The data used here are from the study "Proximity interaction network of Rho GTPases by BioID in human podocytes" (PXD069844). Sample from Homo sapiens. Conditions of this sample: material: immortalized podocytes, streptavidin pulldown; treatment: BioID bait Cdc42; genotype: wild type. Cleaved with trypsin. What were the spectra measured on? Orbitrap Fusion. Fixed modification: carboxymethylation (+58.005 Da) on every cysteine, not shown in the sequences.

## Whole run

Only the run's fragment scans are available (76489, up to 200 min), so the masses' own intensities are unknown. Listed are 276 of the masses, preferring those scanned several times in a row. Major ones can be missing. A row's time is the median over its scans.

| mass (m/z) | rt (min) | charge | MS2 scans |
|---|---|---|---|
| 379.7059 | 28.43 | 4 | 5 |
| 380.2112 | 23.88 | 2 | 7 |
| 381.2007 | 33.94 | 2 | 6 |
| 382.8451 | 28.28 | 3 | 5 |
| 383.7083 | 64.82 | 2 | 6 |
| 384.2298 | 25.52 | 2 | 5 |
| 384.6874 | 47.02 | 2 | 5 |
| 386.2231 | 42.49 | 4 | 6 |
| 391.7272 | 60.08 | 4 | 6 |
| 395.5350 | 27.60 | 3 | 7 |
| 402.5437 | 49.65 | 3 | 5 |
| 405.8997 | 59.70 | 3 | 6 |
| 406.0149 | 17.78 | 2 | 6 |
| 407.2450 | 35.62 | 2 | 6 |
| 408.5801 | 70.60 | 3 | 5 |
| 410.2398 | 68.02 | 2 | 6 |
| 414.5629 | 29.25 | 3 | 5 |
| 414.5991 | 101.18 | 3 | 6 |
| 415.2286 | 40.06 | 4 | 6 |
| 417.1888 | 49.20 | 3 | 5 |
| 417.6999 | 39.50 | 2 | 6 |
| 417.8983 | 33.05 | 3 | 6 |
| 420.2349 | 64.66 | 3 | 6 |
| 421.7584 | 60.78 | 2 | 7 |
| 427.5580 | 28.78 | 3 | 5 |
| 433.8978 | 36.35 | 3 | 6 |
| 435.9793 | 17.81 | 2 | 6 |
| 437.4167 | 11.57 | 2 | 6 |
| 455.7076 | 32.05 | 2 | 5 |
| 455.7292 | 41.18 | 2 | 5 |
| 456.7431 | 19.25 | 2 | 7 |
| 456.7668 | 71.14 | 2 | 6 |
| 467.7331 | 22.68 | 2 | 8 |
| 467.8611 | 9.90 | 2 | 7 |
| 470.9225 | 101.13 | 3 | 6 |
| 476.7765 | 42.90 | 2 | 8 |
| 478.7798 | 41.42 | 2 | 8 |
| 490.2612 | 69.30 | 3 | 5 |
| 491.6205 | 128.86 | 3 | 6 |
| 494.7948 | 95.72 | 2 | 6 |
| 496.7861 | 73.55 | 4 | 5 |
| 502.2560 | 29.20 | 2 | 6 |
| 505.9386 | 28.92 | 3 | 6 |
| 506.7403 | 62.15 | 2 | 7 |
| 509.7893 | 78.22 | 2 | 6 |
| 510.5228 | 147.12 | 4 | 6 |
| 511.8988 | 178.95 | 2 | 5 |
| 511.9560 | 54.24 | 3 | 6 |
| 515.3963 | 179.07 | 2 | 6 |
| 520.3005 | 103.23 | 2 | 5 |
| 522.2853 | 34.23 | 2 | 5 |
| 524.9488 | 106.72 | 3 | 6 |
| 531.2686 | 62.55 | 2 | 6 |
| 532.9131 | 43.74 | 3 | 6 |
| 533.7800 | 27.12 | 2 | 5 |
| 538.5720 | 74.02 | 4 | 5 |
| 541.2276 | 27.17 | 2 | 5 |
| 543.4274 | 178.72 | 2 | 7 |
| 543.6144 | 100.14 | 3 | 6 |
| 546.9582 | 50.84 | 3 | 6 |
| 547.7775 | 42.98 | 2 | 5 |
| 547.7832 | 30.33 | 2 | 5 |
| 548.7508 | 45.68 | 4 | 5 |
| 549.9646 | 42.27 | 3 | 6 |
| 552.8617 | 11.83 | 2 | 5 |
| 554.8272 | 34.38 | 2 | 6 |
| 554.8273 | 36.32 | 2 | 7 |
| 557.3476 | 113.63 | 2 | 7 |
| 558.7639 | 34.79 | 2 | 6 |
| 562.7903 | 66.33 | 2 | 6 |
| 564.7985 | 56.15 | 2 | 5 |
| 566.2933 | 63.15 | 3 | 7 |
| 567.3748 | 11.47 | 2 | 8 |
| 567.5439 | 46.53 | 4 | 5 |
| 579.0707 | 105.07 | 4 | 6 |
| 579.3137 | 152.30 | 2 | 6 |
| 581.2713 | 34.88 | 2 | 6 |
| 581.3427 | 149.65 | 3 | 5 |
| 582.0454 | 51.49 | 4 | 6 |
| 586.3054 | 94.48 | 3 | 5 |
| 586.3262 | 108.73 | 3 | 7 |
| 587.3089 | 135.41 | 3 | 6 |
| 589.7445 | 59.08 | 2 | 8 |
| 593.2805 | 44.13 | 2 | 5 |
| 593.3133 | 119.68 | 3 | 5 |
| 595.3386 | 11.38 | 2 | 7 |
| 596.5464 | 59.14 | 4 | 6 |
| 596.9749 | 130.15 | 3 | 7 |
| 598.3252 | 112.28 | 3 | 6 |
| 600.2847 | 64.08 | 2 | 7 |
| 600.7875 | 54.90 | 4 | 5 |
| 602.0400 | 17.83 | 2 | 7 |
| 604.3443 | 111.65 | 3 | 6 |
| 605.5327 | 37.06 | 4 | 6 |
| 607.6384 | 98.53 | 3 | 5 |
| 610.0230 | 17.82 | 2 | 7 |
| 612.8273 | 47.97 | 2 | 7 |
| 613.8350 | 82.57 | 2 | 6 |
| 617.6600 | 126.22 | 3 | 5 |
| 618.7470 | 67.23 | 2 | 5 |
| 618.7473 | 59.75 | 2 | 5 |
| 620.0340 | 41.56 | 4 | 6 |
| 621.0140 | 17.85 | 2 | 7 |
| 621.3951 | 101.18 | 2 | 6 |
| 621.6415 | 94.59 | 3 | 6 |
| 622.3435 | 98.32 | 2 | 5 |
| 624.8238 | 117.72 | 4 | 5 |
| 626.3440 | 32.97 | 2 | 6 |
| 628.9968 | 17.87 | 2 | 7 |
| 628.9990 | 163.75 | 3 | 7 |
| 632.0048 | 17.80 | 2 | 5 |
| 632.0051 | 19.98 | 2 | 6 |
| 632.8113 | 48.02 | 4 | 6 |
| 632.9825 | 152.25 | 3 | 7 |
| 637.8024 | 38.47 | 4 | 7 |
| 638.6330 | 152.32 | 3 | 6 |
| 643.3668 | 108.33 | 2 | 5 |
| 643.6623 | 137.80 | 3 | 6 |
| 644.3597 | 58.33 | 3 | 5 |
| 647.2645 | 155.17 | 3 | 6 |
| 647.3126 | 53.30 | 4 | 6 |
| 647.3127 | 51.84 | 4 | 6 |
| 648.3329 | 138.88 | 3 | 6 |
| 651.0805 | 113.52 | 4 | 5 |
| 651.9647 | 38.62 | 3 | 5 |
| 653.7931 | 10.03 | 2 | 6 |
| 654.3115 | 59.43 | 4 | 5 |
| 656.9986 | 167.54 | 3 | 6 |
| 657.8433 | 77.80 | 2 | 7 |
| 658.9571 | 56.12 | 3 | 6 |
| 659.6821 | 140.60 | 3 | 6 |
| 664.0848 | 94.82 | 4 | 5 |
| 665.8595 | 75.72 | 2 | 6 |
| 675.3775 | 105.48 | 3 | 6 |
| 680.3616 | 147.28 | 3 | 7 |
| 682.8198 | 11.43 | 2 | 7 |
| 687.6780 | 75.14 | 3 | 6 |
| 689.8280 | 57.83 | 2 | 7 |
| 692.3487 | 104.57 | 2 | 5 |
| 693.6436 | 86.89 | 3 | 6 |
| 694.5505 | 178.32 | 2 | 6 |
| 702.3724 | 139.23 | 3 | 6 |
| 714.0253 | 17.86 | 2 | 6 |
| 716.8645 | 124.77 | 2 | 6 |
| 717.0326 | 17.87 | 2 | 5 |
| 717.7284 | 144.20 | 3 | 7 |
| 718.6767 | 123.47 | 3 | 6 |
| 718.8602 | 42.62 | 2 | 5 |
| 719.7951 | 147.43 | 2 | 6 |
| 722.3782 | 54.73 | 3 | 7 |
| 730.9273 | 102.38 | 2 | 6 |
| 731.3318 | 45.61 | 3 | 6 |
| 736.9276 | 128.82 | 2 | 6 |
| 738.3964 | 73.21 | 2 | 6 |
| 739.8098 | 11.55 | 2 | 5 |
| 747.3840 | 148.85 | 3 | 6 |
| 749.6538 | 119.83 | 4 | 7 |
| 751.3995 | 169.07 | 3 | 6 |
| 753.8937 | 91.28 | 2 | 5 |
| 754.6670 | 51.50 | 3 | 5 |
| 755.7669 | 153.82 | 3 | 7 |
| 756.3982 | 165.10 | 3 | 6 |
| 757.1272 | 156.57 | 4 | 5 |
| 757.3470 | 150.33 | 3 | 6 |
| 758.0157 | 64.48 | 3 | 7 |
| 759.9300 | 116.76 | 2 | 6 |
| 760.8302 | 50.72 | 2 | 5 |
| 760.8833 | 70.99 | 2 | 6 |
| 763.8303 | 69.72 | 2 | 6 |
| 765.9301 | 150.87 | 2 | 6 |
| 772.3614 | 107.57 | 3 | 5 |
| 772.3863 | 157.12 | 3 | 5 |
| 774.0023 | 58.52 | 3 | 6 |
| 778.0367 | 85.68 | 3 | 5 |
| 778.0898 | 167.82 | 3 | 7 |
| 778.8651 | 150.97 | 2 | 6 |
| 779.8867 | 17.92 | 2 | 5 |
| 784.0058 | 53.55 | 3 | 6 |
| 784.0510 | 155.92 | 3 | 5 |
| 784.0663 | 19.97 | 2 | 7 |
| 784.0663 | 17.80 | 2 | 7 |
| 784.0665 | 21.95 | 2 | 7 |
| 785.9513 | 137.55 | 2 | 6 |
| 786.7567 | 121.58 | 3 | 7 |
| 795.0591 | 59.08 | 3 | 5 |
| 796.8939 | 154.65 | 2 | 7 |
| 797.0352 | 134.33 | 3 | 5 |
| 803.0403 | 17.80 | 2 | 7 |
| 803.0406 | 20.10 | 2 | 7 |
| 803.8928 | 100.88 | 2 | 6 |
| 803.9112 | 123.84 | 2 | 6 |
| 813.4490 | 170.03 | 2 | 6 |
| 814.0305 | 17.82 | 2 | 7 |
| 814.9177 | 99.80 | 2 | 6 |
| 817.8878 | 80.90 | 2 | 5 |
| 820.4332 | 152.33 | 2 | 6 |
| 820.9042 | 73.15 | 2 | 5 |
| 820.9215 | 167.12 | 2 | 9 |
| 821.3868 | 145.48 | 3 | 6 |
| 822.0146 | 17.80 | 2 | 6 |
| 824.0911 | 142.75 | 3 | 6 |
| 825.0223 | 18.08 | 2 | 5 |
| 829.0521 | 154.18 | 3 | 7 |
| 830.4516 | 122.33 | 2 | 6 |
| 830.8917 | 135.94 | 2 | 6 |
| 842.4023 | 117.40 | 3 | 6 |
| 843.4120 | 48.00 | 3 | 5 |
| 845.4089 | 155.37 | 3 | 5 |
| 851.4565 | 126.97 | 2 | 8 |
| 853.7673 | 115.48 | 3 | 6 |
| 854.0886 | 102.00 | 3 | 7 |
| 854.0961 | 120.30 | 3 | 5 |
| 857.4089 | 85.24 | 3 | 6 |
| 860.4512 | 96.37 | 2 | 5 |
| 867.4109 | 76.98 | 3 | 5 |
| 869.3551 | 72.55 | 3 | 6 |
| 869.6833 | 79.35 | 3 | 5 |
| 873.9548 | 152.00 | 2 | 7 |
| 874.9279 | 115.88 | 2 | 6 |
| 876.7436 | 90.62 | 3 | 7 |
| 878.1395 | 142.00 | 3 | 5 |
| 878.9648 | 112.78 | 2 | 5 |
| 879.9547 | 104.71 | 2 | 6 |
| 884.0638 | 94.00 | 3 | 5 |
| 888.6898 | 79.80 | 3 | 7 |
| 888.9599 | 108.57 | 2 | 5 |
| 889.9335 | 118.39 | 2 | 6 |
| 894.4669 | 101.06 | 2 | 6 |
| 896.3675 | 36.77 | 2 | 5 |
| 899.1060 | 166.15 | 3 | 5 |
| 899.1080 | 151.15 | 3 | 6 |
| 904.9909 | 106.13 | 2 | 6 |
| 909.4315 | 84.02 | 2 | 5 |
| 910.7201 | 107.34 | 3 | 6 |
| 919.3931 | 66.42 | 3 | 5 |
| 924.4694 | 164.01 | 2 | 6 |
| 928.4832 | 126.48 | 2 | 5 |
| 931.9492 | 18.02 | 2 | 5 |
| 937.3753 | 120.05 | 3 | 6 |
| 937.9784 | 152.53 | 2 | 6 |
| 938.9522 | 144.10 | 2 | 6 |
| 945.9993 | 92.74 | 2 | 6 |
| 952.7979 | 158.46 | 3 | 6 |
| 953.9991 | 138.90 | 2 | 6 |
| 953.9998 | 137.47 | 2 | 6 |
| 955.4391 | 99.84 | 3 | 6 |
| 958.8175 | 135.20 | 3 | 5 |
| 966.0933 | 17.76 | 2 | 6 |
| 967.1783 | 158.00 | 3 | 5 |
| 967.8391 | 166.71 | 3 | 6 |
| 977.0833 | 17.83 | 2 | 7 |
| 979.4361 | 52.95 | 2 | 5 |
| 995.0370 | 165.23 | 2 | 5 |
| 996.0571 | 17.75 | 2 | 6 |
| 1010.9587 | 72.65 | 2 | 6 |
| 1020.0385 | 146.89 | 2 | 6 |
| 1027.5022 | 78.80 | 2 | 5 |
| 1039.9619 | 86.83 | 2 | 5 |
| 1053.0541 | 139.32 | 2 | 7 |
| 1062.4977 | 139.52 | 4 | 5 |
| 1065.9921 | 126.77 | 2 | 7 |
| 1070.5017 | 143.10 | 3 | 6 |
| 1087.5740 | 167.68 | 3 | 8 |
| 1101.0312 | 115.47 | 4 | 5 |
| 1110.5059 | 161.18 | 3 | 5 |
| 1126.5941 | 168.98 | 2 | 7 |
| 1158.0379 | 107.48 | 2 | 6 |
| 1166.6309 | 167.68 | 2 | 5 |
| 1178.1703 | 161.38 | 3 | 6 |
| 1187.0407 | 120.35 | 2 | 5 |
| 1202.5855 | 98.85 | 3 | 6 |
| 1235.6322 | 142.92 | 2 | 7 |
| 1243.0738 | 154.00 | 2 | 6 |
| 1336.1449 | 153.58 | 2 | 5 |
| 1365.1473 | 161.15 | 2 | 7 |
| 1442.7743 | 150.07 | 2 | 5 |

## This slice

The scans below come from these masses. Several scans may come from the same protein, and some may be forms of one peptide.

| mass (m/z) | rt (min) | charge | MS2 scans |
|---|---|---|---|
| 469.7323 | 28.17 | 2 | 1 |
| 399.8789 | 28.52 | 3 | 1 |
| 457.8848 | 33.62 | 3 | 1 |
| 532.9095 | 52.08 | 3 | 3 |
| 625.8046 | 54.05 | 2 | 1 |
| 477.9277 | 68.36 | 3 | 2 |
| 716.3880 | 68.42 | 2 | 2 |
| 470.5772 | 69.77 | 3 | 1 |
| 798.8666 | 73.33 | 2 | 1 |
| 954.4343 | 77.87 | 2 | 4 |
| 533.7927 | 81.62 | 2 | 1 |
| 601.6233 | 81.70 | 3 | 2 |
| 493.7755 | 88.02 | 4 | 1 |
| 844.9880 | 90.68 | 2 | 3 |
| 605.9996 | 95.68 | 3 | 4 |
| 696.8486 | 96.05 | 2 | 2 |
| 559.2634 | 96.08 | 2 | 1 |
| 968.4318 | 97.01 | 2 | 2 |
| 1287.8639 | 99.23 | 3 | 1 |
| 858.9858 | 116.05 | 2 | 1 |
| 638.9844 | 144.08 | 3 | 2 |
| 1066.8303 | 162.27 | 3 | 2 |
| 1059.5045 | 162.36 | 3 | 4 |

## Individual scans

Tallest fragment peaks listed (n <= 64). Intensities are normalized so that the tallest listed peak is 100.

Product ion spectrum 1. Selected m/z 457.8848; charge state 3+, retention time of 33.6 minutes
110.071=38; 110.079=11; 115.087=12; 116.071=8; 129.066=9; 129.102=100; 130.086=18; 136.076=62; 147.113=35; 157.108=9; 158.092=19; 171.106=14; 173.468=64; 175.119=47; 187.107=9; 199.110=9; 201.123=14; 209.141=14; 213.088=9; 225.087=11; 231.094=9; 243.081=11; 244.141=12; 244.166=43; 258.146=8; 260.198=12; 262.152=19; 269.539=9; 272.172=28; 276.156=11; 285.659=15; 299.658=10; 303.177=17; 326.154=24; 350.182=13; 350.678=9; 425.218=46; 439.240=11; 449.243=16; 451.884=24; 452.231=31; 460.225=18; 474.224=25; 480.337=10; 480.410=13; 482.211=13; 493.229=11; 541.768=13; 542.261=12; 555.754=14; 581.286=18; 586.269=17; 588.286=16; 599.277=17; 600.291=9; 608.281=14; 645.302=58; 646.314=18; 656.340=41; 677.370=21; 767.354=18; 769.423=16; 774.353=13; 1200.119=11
Sequence: [Formyl]-RRQEEGYYSR
Certainty: medium
From: Afadin (AFDN, P55196), if the peptide is right
Fragment annotation:
175.119 → y1
262.152 → y2
425.218 → y3
588.286 → y4
645.302 → y5
774.353 → y6
171.106 → b2^2+
299.658 → b4^2+
474.224 → b7^2+
555.754 → b8^2+
599.277 → b9^2+
158.092 → y1-NH3
244.141 → y2-H2O
452.231 → b3-NH3
581.286 → b4-NH3
767.354 → b6-NH3
157.108 → a1
451.884 → prec-H2O^3+
136.076 → Imm-Y

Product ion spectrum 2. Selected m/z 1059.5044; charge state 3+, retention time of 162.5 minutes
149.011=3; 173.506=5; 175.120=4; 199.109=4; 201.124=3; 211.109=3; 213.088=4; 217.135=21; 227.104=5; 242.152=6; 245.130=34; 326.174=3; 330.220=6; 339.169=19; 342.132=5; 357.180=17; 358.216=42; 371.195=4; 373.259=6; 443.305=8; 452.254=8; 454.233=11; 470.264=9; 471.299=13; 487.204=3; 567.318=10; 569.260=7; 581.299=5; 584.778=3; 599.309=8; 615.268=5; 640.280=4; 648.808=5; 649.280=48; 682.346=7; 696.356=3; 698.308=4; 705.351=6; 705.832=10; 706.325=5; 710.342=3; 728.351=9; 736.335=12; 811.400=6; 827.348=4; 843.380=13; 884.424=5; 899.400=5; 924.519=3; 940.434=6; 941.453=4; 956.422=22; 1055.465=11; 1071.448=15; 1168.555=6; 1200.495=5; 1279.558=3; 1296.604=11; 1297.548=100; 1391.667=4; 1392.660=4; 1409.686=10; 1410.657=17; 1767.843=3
Sequence: EVQLEEDPDLQLPFLLPEDGYSCDVVR
Certainty: high
From: Afadin (AFDN, P55196)
Fragment annotation:
175.120 → y1
373.259 → y3
736.335 → y6
899.400 → y7
956.422 → y8
1071.448 → y9
1200.495 → y10
1297.548 → y11
649.280 → y11^2+
1767.843 → y15
884.424 → y15^2+
357.180 → b3
470.264 → b4
599.309 → b5
728.351 → b6
843.380 → b7
940.434 → b8
1055.465 → b9
1168.555 → b10
1296.604 → b11
1409.686 → b12
211.109 → b2-H2O
339.169 → b3-H2O
452.254 → b4-H2O
581.299 → b5-H2O
710.342 → b6-H2O
1392.660 → b12-NH3
201.124 → a2
199.109 → int. PE-CO
213.088 → int. DP
217.135 → int. PF-CO
227.104 → int. PE
242.152 → int. QL
245.130 → int. PF
326.174 → int. PDL
342.132 → int. EDP
358.216 → int. LPF
371.195 → int. QLE
454.233 → int. PDLQ
471.299 → int. LPFL
487.204 → int. LEED
567.318 → int. PDLQL

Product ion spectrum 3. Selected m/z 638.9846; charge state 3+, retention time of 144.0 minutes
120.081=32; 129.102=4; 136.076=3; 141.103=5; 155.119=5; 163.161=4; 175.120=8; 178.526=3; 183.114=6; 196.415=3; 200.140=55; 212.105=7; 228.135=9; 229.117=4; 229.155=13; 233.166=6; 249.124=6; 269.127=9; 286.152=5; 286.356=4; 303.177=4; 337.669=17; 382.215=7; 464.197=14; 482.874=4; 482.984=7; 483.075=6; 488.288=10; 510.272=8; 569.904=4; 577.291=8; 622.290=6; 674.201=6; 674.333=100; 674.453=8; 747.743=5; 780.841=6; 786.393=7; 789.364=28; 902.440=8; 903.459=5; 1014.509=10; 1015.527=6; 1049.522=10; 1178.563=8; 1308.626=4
Sequence: NIPNGLQEFLDPLCQR
Certainty: high
From: Afadin (AFDN, P55196)
Fragment annotation:
175.120 → y1
303.177 → y2
464.197 → y3
577.291 → y4
674.333 → y5
337.669 → y5^2+
789.364 → y6
902.440 → y7
1049.522 → y8
1178.563 → y9
228.135 → b2
286.152 → y2-NH3
200.140 → a2
212.105 → int. PN
269.127 → int. PNG
510.272 → int. PNGLQ
120.081 → Imm-F

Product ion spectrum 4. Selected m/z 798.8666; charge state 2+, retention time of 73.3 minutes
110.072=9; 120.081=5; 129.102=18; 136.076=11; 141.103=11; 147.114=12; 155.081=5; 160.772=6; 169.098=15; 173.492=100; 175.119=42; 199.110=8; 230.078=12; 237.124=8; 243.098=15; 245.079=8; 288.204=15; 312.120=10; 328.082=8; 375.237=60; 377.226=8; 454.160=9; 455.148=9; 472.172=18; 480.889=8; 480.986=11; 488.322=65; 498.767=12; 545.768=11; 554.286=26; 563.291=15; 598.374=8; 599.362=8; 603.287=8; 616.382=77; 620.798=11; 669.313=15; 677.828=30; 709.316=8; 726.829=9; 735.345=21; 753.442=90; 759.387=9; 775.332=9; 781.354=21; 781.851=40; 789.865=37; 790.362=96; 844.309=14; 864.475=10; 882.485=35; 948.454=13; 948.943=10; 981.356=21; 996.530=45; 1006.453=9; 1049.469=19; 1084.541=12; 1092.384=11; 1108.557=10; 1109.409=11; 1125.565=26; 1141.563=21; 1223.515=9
Sequence: [Formyl]-VDNDENEHQLSLR
Certainty: fairly high
From: Nucleophosmin (NPM1, P06748)
Fragment annotation:
175.119 → y1
288.204 → y2
375.237 → y3
488.322 → y4
616.382 → y5
753.442 → y6
377.226 → y6^2+
882.485 → y7
996.530 → y8
498.767 → y8^2+
1125.565 → y9
563.291 → y9^2+
620.798 → y10^2+
677.828 → y11^2+
735.345 → y12^2+
243.098 → b2
472.172 → b4
844.309 → b7
981.356 → b8
1109.409 → b9
598.374 → y5-H2O
599.362 → y5-NH3
864.475 → y7-H2O
1108.557 → y9-NH3
554.286 → y9-H2O^2+
669.313 → y11-NH3^2+
726.829 → y12-NH3^2+
454.160 → b4-H2O
455.148 → b4-NH3
1092.384 → b9-NH3
789.865 → prec-H2O^2+
790.362 → prec-NH3^2+
230.078 → int. DN
245.079 → int. DE
110.072 → Imm-H

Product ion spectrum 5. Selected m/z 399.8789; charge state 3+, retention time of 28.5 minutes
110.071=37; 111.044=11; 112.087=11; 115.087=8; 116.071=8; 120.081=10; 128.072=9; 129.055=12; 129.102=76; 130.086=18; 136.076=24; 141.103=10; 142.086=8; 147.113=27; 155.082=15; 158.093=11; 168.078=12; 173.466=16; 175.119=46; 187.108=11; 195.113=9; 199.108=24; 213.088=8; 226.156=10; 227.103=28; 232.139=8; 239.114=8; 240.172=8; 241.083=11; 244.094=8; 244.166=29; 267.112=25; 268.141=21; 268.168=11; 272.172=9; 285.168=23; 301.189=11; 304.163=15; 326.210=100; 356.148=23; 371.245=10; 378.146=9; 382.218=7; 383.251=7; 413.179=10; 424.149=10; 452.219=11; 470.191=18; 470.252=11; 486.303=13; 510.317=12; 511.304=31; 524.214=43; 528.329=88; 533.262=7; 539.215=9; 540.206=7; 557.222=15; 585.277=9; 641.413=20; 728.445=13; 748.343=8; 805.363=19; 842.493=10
Sequence: PEENSLQRPK
Certainty: high
From: Afadin (AFDN, P55196)
Fragment annotation:
147.113 → y1
244.166 → y2
528.329 → y4
641.413 → y5
728.445 → y6
842.493 → y7
227.103 → b2
356.148 → b3
470.191 → b4
557.222 → b5
129.102 → y1-H2O
130.086 → y1-NH3
226.156 → y2-H2O
510.317 → y4-H2O
511.304 → y4-NH3
539.215 → b5-H2O
199.108 → a2
112.087 → Imm-R-NH3

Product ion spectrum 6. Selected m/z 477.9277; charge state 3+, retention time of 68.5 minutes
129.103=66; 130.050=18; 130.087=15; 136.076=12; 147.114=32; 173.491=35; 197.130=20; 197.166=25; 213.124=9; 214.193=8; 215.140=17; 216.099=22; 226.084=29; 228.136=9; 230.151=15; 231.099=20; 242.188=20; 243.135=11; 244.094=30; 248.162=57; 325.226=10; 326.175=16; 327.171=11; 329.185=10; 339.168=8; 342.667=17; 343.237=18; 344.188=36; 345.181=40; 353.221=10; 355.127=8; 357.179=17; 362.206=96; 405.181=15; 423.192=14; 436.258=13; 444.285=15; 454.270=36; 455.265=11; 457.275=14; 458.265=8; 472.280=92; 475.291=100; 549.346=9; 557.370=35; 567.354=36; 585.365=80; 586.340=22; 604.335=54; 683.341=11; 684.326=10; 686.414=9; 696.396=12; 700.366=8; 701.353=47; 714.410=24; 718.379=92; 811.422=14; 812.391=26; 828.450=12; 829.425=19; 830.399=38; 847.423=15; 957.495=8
Sequence: KLTELENELNTK
Certainty: high
From: Afadin (AFDN, P55196)
Fragment annotation:
147.114 → y1
248.162 → y2
362.206 → y3
475.291 → y4
604.335 → y5
718.379 → y6
847.423 → y7
242.188 → b2
343.237 → b3
472.280 → b4
585.365 → b5
714.410 → b6
828.450 → b7
957.495 → b8
129.103 → y1-H2O
130.087 → y1-NH3
230.151 → y2-H2O
345.181 → y3-NH3
458.265 → y4-NH3
700.366 → y6-H2O
701.353 → y6-NH3
830.399 → y7-NH3
325.226 → b3-H2O
454.270 → b4-H2O
567.354 → b5-H2O
696.396 → b6-H2O
811.422 → b7-NH3
214.193 → a2
444.285 → a4
557.370 → a5
686.414 → a6
197.130 → int. LT-H2O
215.140 → int. LT
216.099 → int. NT
226.084 → int. EN-H2O
228.136 → int. LN
231.099 → int. TE
243.135 → int. EL
244.094 → int. EN
329.185 → int. LNT
339.168 → int. LEN-H2O
357.179 → int. LEN

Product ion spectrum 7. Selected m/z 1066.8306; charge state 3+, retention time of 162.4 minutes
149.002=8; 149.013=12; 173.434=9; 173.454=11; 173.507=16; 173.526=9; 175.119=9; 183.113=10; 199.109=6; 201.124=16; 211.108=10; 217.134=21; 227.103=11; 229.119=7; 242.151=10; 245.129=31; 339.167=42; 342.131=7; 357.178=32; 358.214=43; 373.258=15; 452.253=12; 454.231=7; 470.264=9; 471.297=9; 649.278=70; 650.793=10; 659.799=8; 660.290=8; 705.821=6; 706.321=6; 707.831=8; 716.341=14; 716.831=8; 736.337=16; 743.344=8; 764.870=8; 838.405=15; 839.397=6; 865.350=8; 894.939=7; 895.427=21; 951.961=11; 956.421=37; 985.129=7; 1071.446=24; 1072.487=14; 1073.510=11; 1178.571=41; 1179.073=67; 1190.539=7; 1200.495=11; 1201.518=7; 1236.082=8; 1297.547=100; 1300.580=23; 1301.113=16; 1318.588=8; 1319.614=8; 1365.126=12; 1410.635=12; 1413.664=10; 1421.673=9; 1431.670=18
Relative to scan 2, this peptide measures about 21.98 Da heavier. The peaks in common include scan 2's y1, y3, y6, y8, y9, y10, y11 and y11^2+. Moved by the same mass: scan 2's b7 to 865.350, b10 to 1190.539, b11 to 1318.588, b12 to 1431.670.
Sequence: EVQLEEDPDLQLPFLLPEDGYSCDVVR and a sodium ion in place of a proton (+21.982 Da), position not fixed by the fragments
Certainty: fairly high
From: Afadin (AFDN, P55196)
Fragment annotation:
175.119 → y1
373.258 → y3
736.337 → y6
956.421 → y8
1071.446 → y9
1200.495 → y10
1297.547 → y11
649.278 → y11^2+
1410.635 → y12
705.821 → y12^2+
1236.082 → y21^2+
1365.126 → y23^2+
1421.673 → y24^2+
229.119 → b2
357.178 → b3
470.264 → b4
865.350 → b7
1190.539 → b10
1318.588 → b11
1431.670 → b12
211.108 → b2-H2O
339.167 → b3-H2O
452.253 → b4-H2O
1413.664 → b12-H2O
201.124 → a2
199.109 → int. PE-CO
217.134 → int. PF-CO
227.103 → int. PE
242.151 → int. QL
245.129 → int. PF
342.131 → int. PED
358.214 → int. LPF
454.231 → int. PDLQ
471.297 → int. LPFL
706.321 → y12^2+ 13C

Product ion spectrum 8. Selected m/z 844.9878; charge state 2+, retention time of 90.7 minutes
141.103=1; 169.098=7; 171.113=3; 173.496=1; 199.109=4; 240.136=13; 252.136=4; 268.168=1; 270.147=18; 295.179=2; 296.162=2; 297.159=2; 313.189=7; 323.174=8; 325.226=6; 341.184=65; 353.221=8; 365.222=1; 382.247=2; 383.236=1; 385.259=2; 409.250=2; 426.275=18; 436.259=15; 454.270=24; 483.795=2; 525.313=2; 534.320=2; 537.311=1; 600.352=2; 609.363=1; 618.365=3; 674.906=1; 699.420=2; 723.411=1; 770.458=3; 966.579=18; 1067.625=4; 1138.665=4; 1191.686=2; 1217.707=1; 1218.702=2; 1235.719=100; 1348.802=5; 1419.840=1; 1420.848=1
Sequence: TPAAIPATPVAVSQPIR
Certainty: high
From: Afadin (AFDN, P55196)
Fragment annotation:
385.259 → y3
600.352 → y5
699.420 → y6
770.458 → y7
966.579 → y9
483.795 → y9^2+
1067.625 → y10
534.320 → y10^2+
1138.665 → y11
1235.719 → y12
618.365 → y12^2+
1348.802 → y13
674.906 → y13^2+
1419.840 → y14
199.109 → b2
270.147 → b3
341.184 → b4
454.270 → b5
723.411 → b8
525.313 → y10-H2O^2+
1217.707 → y12-H2O
1218.702 → y12-NH3
609.363 → y12-H2O^2+
252.136 → b3-H2O
323.174 → b4-H2O
436.259 → b5-H2O
171.113 → a2
313.189 → a4
426.275 → a5
141.103 → int. PA-CO
169.098 → int. PA
240.136 → int. PAA
268.168 → int. PVA
353.221 → int. PAAI
1420.848 → y14 13C

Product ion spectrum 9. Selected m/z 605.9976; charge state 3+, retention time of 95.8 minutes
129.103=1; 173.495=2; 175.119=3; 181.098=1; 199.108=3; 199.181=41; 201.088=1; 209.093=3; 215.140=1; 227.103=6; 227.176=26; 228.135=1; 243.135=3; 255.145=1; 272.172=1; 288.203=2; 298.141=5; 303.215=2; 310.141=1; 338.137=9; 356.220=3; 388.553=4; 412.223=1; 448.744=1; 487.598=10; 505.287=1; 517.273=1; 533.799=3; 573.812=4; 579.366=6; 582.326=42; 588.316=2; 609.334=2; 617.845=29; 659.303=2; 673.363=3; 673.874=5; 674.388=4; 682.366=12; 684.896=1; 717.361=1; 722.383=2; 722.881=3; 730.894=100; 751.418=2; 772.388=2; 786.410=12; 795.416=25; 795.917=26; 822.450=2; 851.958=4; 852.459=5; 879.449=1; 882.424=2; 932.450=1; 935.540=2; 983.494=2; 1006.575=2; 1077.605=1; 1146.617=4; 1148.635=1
Sequence: LLEPEAPGLCRPPLPR
Certainty: high
From: Afadin (AFDN, P55196)
Fragment annotation:
175.119 → y1
272.172 → y2
579.366 → y5
448.744 → y7^2+
505.287 → y8^2+
533.799 → y9^2+
582.326 → y10^2+
617.845 → y11^2+
682.366 → y12^2+
730.894 → y13^2+
487.598 → y13^3+
795.416 → y14^2+
851.958 → y15^2+
227.176 → b2
356.220 → b3
255.145 → y2-NH3
879.449 → y7-NH3
1146.617 → y10-NH3
573.812 → y10-NH3^2+
609.334 → y11-NH3^2+
673.363 → y12-H2O^2+
722.383 → y13-NH3^2+
786.410 → y14-H2O^2+
199.181 → a2
199.108 → int. EP-CO
201.088 → int. EA
209.093 → int. EP-H2O
215.140 → int. LE-CO
227.103 → int. EP
243.135 → int. LE
298.141 → int. PEA
722.881 → y13-NH3^2+ 13C
795.917 → y14^2+ 13C
852.459 → y15^2+ 13C

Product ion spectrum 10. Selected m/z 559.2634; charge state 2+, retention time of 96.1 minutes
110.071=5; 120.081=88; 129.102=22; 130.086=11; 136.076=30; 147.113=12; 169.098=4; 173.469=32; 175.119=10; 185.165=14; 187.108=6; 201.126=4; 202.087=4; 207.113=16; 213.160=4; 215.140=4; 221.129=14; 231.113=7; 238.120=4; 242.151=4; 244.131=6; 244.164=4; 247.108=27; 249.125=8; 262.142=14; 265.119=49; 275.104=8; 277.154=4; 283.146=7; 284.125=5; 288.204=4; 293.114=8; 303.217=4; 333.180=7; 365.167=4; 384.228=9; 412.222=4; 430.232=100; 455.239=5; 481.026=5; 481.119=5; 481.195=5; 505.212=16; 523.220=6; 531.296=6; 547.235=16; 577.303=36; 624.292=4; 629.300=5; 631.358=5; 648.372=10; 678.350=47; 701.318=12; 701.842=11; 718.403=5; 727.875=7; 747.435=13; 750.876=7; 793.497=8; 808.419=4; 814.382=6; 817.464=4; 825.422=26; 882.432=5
Sequence: EYFTFPAS[Formyl]K
Certainty: fairly high
From: Afadin (AFDN, P55196)
Fragment annotation:
147.113 → y1
262.142 → y2
333.180 → y3
430.232 → y4
577.303 → y5
678.350 → y6
825.422 → y7
293.114 → b2
129.102 → y1-H2O
130.086 → y1-NH3
244.131 → y2-H2O
412.222 → y4-H2O
275.104 → b2-H2O
523.220 → b4-H2O
265.119 → a2
169.098 → int. PA
221.129 → int. FT-CO
231.113 → int. FT-H2O
249.125 → int. FT
284.125 → int. PAS[Formyl]
120.081 → Imm-F
136.076 → Imm-Y

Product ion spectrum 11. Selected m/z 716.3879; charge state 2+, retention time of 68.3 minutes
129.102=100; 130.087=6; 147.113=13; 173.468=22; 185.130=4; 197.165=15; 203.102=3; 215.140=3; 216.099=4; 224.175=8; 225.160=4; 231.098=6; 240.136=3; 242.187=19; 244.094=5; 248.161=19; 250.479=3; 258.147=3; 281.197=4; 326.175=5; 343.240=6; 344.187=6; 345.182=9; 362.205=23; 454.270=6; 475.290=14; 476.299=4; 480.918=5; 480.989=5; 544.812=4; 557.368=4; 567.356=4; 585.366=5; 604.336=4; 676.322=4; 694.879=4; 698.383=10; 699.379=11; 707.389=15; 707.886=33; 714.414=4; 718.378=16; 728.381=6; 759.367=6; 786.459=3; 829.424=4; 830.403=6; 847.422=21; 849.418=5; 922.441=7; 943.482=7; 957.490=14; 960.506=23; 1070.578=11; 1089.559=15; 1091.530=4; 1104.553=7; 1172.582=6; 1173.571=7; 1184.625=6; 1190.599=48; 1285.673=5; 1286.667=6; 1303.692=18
The same neutral mass as scan 6, at another charge and at about the same time. Recurring here: that scan's b8, y1, y2, y3, y4, y5, y6 and y7.
Sequence: KLTELENELNTK
Certainty: high
From: Afadin (AFDN, P55196)
Fragment annotation:
147.113 → y1
248.161 → y2
362.205 → y3
475.290 → y4
604.336 → y5
718.378 → y6
847.422 → y7
960.506 → y8
1089.559 → y9
1190.599 → y10
1303.692 → y11
242.187 → b2
343.240 → b3
585.366 → b5
714.414 → b6
957.490 → b8
1070.578 → b9
1184.625 → b10
1285.673 → b11
129.102 → y1-H2O
130.087 → y1-NH3
345.182 → y3-NH3
829.424 → y7-H2O
830.403 → y7-NH3
943.482 → y8-NH3
1172.582 → y10-H2O
1173.571 → y10-NH3
1286.667 → y11-NH3
224.175 → b2-H2O
225.160 → b2-NH3
454.270 → b4-H2O
567.356 → b5-H2O
557.368 → a5
707.389 → prec-H2O^2+
707.886 → prec-NH3^2+
203.102 → int. TE-CO
215.140 → int. LT
216.099 → int. NT
231.098 → int. TE
244.094 → int. EN
326.175 → int. LTE-H2O
344.187 → int. LTE

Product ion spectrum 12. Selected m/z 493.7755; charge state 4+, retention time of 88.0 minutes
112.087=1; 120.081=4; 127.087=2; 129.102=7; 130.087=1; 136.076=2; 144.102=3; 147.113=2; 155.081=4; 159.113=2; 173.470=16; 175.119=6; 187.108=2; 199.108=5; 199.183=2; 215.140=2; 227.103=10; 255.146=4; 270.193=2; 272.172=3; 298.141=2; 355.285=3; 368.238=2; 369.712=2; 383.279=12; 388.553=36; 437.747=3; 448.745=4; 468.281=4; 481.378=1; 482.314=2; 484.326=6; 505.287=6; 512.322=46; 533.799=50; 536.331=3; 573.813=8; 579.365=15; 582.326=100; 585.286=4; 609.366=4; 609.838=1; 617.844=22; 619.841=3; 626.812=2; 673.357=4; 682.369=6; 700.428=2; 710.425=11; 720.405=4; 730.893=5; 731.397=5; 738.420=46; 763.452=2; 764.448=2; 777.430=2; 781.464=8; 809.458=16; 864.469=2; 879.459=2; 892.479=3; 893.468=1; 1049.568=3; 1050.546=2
Compared with scan 9, this peptide measures about 156.10 Da heavier. The peaks in common include that scan's y5, y7^2+, y8^2+, y9^2+, y10^2+, y11^2+, y12^2+ and y13^2+. Shifted by that mass: scan 9's b2 to 383.279 (b3 here), b3 to 512.322 (b4 here).
Sequence: RLLEPEAPGLCRPPLPR
Certainty: high
From: Afadin (AFDN, P55196)
Fragment annotation:
175.119 → y1
272.172 → y2
482.314 → y4
579.365 → y5
368.238 → y6^2+
448.745 → y7^2+
505.287 → y8^2+
533.799 → y9^2+
582.326 → y10^2+
388.553 → y10^3+
617.844 → y11^2+
682.369 → y12^2+
730.893 → y13^2+
270.193 → b2
383.279 → b3
512.322 → b4
738.420 → b6
369.712 → b6^2+
809.458 → b7
255.146 → y2-NH3
879.459 → y7-NH3
1049.568 → y9-NH3
573.813 → y10-NH3^2+
673.357 → y12-H2O^2+
127.087 → b2-NH3^2+
720.405 → b6-H2O
355.285 → a3
484.326 → a4
710.425 → a6
781.464 → a7
155.081 → int. PG
199.108 → int. EP-CO
227.103 → int. EP
298.141 → int. PEA
585.286 → int. PGLCR
112.087 → Imm-R-NH3
731.397 → y13^2+ 13C

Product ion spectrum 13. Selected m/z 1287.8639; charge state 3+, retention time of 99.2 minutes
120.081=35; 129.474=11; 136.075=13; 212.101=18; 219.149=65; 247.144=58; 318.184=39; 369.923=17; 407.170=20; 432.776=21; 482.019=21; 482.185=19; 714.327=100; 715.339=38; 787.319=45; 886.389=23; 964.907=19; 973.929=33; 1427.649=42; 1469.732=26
Sequence: FVAYNEEEEEEDCSLAGPNSYPGSTGAAVGAHDACR
Certainty: low
From: Afadin (AFDN, P55196), if the peptide is right
Fragment annotation:
407.170 → y3
787.319 → y7
886.389 → y8
1427.649 → y15
714.327 → y15^2+
247.144 → b2
318.184 → b3
964.907 → y20-NH3^2+
219.149 → a2
120.081 → Imm-F
136.075 → Imm-Y

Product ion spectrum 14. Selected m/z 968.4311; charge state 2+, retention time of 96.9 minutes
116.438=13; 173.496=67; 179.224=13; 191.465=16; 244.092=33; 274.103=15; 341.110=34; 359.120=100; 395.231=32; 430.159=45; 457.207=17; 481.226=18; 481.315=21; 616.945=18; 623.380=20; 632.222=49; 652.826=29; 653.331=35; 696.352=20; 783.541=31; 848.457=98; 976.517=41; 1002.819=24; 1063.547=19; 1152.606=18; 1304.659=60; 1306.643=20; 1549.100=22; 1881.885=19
Sequence: [Formyl]-SQDADSPGSSGAPENLTFK
Certainty: fairly high
From: Afadin (AFDN, P55196)
Fragment annotation:
395.231 → y3
848.457 → y7
976.517 → y9
1063.547 → y10
1304.659 → y13
652.826 → y13^2+
696.352 → y14^2+
244.092 → b2
359.120 → b3
430.159 → b4
632.222 → b6
341.110 → b3-H2O
274.103 → int. ADS
457.207 → int. PGSSGA
653.331 → y13^2+ 13C

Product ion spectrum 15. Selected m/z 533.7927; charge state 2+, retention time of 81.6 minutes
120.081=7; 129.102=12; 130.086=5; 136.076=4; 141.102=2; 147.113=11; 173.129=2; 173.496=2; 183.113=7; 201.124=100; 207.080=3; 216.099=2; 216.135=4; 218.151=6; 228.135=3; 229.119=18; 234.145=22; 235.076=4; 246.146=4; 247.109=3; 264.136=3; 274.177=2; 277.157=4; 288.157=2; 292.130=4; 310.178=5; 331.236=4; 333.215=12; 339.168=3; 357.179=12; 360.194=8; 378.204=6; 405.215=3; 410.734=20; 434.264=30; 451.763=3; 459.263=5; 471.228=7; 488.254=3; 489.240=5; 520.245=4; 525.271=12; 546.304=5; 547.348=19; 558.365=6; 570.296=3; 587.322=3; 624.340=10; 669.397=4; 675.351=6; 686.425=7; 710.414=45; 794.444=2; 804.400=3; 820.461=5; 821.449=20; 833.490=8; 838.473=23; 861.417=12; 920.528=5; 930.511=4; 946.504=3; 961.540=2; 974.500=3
Sequence: DLQYITVSK
Certainty: high
From: Afadin (AFDN, P55196)
Fragment annotation:
147.113 → y1
234.145 → y2
333.215 → y3
434.264 → y4
547.348 → y5
274.177 → y5^2+
710.414 → y6
838.473 → y7
229.119 → b2
357.179 → b3
520.245 → b4
129.102 → y1-H2O
130.086 → y1-NH3
216.135 → y2-H2O
820.461 → y7-H2O
821.449 → y7-NH3
410.734 → y7-H2O^2+
339.168 → b3-H2O
201.124 → a2
264.136 → int. QY-CO
277.157 → int. YI
288.157 → int. TVS
292.130 → int. QY
360.194 → int. YIT-H2O
378.204 → int. YIT
405.215 → int. LQY
136.076 → Imm-Y
Probable co-eluting peptide: LREFEEGLVSQYK (3+, m/z 533.28): y2 310.178, y4 525.271, b4 546.304, y5 624.340, b5 675.351, y7 794.444, b7 861.417, b8 974.500

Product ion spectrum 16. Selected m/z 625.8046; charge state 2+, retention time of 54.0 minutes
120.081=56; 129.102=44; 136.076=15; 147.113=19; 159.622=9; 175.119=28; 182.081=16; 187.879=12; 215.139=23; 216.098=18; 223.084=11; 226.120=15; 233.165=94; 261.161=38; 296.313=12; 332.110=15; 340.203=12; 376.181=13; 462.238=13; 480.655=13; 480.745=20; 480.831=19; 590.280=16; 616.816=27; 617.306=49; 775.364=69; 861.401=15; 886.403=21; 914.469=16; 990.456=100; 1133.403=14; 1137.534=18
Sequence: LFSQGQDVS[Formyl]NK
Certainty: very low
From: Afadin (AFDN, P55196), if the peptide is right
Fragment annotation:
147.113 → y1
376.181 → y3
590.280 → y5
775.364 → y7
1137.534 → y10
261.161 → b2
990.456 → b9
129.102 → y1-H2O
886.403 → y8-NH3
233.165 → a2
216.098 → int. SQ
120.081 → Imm-F

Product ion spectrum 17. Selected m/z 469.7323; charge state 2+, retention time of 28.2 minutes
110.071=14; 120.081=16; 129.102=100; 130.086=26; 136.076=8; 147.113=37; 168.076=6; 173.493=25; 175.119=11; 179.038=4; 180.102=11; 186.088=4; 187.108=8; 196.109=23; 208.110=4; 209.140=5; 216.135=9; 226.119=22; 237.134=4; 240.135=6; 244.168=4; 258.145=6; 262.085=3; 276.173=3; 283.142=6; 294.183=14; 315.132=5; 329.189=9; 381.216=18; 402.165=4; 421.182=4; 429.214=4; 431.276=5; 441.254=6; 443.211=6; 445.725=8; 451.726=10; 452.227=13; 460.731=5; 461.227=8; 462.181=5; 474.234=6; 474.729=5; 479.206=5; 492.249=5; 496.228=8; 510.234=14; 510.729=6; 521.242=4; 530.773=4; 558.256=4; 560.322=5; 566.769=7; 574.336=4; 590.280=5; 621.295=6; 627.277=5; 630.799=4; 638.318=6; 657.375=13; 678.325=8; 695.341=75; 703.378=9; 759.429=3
Sequence: [Formyl]-SKGQESFK
Certainty: fairly high
From: Nucleophosmin (NPM1, P06748)
Fragment annotation:
147.113 → y1
294.183 → y2
381.216 → y3
638.318 → y5
695.341 → y6
429.214 → b4
558.256 → b5
129.102 → y1-H2O
130.086 → y1-NH3
276.173 → y2-H2O
492.249 → y4-H2O
621.295 → y5-NH3
226.119 → b2-H2O
283.142 → b3-H2O
627.277 → b6-H2O
216.135 → a2
460.731 → prec-H2O^2+
461.227 → prec-NH3^2+
315.132 → int. GQE
402.165 → int. GQES
120.081 → Imm-F

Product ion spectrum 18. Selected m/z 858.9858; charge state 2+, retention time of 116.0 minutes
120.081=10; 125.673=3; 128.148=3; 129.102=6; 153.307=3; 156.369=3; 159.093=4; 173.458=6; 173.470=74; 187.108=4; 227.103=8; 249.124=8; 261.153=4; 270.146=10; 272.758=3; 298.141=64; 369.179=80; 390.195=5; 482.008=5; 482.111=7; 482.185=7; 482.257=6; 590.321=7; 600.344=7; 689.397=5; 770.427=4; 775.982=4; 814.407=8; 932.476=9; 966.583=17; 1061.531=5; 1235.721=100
Sequence: [Formyl]-TPAAIPATPVAVSQPIR
Certainty: low
From: Afadin (AFDN, P55196), if the peptide is right
Fragment annotation:
600.344 → y5
966.583 → y9
1235.721 → y12
227.103 → b2
298.141 → b3
369.179 → b4
482.257 → b5
270.146 → a3
187.108 → int. VS

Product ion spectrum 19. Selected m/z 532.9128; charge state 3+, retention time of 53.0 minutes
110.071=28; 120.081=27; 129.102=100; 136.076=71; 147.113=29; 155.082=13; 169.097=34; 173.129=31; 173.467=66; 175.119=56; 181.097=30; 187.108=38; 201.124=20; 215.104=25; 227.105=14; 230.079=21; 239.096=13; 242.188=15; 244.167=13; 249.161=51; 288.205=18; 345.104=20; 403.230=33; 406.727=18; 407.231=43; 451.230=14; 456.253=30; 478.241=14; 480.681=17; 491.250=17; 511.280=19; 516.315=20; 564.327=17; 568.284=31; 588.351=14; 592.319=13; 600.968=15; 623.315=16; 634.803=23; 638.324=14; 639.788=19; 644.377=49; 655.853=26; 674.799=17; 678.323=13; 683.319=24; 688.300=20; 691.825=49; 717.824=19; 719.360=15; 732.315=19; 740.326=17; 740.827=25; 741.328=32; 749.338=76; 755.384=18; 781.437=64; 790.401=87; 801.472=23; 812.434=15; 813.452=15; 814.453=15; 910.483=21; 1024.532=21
Sequence: VDNDENEHQLS[Formyl]LR
Certainty: fairly high
From: Nucleophosmin (NPM1, P06748)
Fragment annotation:
175.119 → y1
288.205 → y2
403.230 → y3
516.315 → y4
644.377 → y5
781.437 → y6
910.483 → y7
1024.532 → y8
634.803 → y10^2+
691.825 → y11^2+
749.338 → y12^2+
215.104 → b2
568.284 → y9-H2O^2+
683.319 → y11-NH3^2+
740.326 → y12-H2O^2+
740.827 → y12-NH3^2+
187.108 → a2
345.104 → int. DND
110.071 → Imm-H
741.328 → y12-NH3^2+ 13C

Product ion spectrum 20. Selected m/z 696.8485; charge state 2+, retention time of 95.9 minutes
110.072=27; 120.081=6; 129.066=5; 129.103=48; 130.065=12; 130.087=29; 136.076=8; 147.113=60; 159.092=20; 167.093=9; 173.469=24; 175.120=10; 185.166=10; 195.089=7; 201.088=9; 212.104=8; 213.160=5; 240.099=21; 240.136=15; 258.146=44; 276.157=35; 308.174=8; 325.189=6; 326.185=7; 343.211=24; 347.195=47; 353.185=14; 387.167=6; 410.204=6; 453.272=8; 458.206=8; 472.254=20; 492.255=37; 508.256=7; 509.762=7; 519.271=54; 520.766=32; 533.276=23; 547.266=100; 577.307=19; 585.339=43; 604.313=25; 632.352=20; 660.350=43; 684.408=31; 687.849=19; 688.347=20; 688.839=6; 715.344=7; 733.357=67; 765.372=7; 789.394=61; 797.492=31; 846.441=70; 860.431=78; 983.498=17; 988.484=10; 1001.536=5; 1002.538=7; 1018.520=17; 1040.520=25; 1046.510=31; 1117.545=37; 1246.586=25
Sequence: [Gln->pyro-Glu]-QQLGHIEAWAEK
Certainty: high
From: Afadin (AFDN, P55196)
Fragment annotation:
147.113 → y1
276.157 → y2
347.195 → y3
533.276 → y4
604.313 → y5
733.357 → y6
846.441 → y7
983.498 → y8
492.255 → y8^2+
1040.520 → y9
520.766 → y9^2+
577.307 → y10^2+
240.099 → b2
353.185 → b3
410.204 → b4
547.266 → b5
660.350 → b6
789.394 → b7
860.431 → b8
1046.510 → b9
1117.545 → b10
1246.586 → b11
129.103 → y1-H2O
130.087 → y1-NH3
258.146 → y2-H2O
715.344 → y6-H2O
212.104 → a2
325.189 → a3
519.271 → a5
632.352 → a6
1018.520 → a9
687.849 → prec-H2O^2+
688.347 → prec-NH3^2+
167.093 → int. GH-CO
195.089 → int. GH
201.088 → int. EA
308.174 → int. LGH
387.167 → int. EAW
458.206 → int. EAWA
110.072 → Imm-H
159.092 → Imm-W

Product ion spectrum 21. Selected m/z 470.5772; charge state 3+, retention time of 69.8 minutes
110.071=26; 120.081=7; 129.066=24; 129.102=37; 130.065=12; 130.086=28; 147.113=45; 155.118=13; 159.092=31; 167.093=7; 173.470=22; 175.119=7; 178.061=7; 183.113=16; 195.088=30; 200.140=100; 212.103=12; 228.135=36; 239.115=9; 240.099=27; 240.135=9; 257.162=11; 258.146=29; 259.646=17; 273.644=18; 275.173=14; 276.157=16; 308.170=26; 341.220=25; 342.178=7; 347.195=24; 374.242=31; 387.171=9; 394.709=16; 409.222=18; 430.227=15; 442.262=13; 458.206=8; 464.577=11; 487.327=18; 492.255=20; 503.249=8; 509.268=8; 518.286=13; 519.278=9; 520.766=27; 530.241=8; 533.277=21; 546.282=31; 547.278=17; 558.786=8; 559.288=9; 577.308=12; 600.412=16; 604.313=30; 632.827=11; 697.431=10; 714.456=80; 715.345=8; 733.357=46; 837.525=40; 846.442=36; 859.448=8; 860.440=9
Relative to scan 20, the neutral mass is about 17.03 Da heavier. Recurring here: that scan's y3, y4, y5, y6, y7, y8^2+, y9^2+ and y10^2+.
Sequence: QQLGHIEAWAEK
Certainty: high
From: Afadin (AFDN, P55196)
Fragment annotation:
147.113 → y1
276.157 → y2
347.195 → y3
533.277 → y4
604.313 → y5
733.357 → y6
846.442 → y7
492.255 → y8^2+
520.766 → y9^2+
577.308 → y10^2+
129.102 → y1-H2O
130.086 → y1-NH3
258.146 → y2-H2O
715.345 → y6-H2O
632.827 → y11-NH3^2+
239.115 → b2-H2O
240.099 → b2-NH3
409.222 → b4-H2O
546.282 → b5-H2O
273.644 → b5-H2O^2+
394.709 → b7-H2O^2+
859.448 → b8-H2O
860.440 → b8-NH3
430.227 → b8-H2O^2+
558.786 → b10-H2O^2+
464.577 → prec-H2O^3+
167.093 → int. GH-CO
195.088 → int. GH
387.171 → int. EAW
458.206 → int. EAWA
110.071 → Imm-H
159.092 → Imm-W
559.288 → b10-H2O^2+ 13C
Probable co-eluting peptide: NINLIVQK (2+, m/z 471.29): b2 228.135, y2 275.173, b3 342.178, y3 374.242, y4 487.327, y5 600.412, y6 714.456

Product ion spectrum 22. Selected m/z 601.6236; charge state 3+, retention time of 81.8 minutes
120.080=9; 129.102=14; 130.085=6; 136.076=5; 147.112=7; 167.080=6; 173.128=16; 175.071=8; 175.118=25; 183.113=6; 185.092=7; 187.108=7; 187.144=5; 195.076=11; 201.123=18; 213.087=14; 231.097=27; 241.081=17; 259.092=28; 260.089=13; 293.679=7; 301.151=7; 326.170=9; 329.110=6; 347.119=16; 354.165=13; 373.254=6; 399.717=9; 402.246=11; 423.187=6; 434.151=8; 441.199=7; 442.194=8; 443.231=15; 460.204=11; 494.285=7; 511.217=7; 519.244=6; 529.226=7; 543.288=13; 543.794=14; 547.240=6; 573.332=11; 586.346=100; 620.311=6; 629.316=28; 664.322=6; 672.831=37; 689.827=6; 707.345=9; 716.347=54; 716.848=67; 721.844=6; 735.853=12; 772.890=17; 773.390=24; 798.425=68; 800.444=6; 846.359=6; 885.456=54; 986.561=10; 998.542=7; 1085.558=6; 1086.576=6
Sequence: EELSSGDSLSPDPWKR
Certainty: high
From: Afadin (AFDN, P55196)
Fragment annotation:
175.118 → y1
586.346 → y4
293.679 → y4^2+
798.425 → y6
399.717 → y6^2+
885.456 → y7
443.231 → y7^2+
998.542 → y8
543.288 → y9^2+
629.316 → y11^2+
672.831 → y12^2+
716.347 → y13^2+
772.890 → y14^2+
259.092 → b2
620.311 → y11-H2O^2+
664.322 → y12-NH3^2+
707.345 → y13-H2O^2+
241.081 → b2-H2O
354.165 → b3-H2O
441.199 → b4-H2O
231.097 → a2
167.080 → int. SP-H2O
173.128 → int. LS-CO
175.071 → int. SS
183.113 → int. LS-H2O
185.092 → int. SP
201.123 → int. LS
213.087 → int. PD
260.089 → int. SGD
347.119 → int. SSGD
543.794 → y9^2+ 13C
716.848 → y13^2+ 13C
773.390 → y14^2+ 13C

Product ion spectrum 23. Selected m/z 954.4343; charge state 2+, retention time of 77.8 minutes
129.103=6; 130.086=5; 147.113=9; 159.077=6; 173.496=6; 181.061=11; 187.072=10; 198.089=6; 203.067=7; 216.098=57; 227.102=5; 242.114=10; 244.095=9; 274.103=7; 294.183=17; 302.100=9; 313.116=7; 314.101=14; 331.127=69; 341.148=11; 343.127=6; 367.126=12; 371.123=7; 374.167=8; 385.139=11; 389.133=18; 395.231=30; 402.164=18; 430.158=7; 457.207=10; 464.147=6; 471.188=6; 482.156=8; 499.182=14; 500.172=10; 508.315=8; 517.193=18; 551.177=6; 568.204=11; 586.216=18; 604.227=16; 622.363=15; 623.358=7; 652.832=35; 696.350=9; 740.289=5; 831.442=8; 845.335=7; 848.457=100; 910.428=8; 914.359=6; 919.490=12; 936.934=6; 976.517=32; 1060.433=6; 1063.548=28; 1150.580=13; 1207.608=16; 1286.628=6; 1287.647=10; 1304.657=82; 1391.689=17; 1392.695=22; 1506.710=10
Relative to scan 14, this peptide measures about 27.99 Da lighter. Recurring here: that scan's y3, y7, y9, y10, y13, y13^2+ and y14^2+. Shifted by that mass: scan 14's b2 to 216.098, b3 to 331.127, b4 to 402.164, b6 to 604.227.
Sequence: SQDADSPGSSGAPENLTFK
Certainty: high
From: Afadin (AFDN, P55196)
Fragment annotation:
147.113 → y1
294.183 → y2
395.231 → y3
508.315 → y4
622.363 → y5
848.457 → y7
919.490 → y8
976.517 → y9
1063.548 → y10
1150.580 → y11
1207.608 → y12
1304.657 → y13
652.832 → y13^2+
1391.689 → y14
696.350 → y14^2+
1506.710 → y15
216.098 → b2
331.127 → b3
402.164 → b4
517.193 → b5
604.227 → b6
845.335 → b9
1060.433 → b12
129.103 → y1-H2O
130.086 → y1-NH3
198.089 → b2-H2O
313.116 → b3-H2O
314.101 → b3-NH3
385.139 → b4-NH3
499.182 → b5-H2O
586.216 → b6-H2O
740.289 → b8-H2O
914.359 → b10-H2O
374.167 → a4
159.077 → int. DA-CO
187.072 → int. DA
203.067 → int. DS
227.102 → int. PE
242.114 → int. SPG
244.095 → int. QD
274.103 → int. ADS
302.100 → int. DAD
341.148 → int. PEN
389.133 → int. DADS
430.158 → int. QDAD
457.207 → int. PGSSGA
1392.695 → y14 13C

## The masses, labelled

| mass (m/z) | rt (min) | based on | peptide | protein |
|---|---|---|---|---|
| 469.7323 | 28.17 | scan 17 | [Formyl]-SKGQESFK | NPM1 |
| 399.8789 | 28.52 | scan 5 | PEENSLQRPK | AFDN |
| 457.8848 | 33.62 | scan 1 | [Formyl]-RRQEEGYYSR (uncertain) | AFDN, if the peptide is right |
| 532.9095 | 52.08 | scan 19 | VDNDENEHQLS[Formyl]LR | NPM1 |
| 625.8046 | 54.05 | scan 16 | LFSQGQDVS[Formyl]NK (only a guess) | AFDN, if the peptide is right |
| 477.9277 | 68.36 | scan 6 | KLTELENELNTK | AFDN |
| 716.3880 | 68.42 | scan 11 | KLTELENELNTK | AFDN |
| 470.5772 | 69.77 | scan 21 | QQLGHIEAWAEK | AFDN |
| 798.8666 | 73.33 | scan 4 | [Formyl]-VDNDENEHQLSLR | NPM1 |
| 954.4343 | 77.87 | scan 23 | SQDADSPGSSGAPENLTFK | AFDN |
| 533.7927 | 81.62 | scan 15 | DLQYITVSK | AFDN |
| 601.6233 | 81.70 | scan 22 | EELSSGDSLSPDPWKR | AFDN |
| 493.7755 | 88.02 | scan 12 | RLLEPEAPGLCRPPLPR | AFDN |
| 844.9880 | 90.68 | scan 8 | TPAAIPATPVAVSQPIR | AFDN |
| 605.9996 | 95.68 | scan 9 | LLEPEAPGLCRPPLPR | AFDN |
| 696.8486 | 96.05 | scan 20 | [Gln->pyro-Glu]-QQLGHIEAWAEK | AFDN |
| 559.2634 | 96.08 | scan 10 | EYFTFPAS[Formyl]K | AFDN |
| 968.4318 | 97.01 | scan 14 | [Formyl]-SQDADSPGSSGAPENLTFK | AFDN |
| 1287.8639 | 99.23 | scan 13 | FVAYNEEEEEEDCSLAGPNSYPGSTGAAVGAHDACR (uncertain) | AFDN, if the peptide is right |
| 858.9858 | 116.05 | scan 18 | [Formyl]-TPAAIPATPVAVSQPIR (only a guess) | AFDN, if the peptide is right |
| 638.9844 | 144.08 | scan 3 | NIPNGLQEFLDPLCQR | AFDN |
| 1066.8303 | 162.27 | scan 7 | EVQLEEDPDLQLPFLLPEDGYSCDVVR and a sodium ion in place of a proton (+21.982 Da), position not fixed by the fragments | AFDN |
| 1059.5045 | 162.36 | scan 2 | EVQLEEDPDLQLPFLLPEDGYSCDVVR | AFDN |

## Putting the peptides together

- Scans 2, 3, 5, 6, 7, 8, 9, 10, 11, 12, 14, 15, 20, 21, 22 and 23: 12 peptides of Afadin (AFDN, P55196). These scans cover residues 749-758, 821-832, 920-962, 1229-1237, 1345-1361, 1494-1518, 1674-1690, 1774-1792 and 1813-1824 of its 1824 residues. Scans 1, 13, 16 and 18 may belong here too.
- Scans 4, 17 and 19: 2 peptides of Nucleophosmin (NPM1, P06748). These scans cover residues 33-45 and 222-229 of its 294 residues.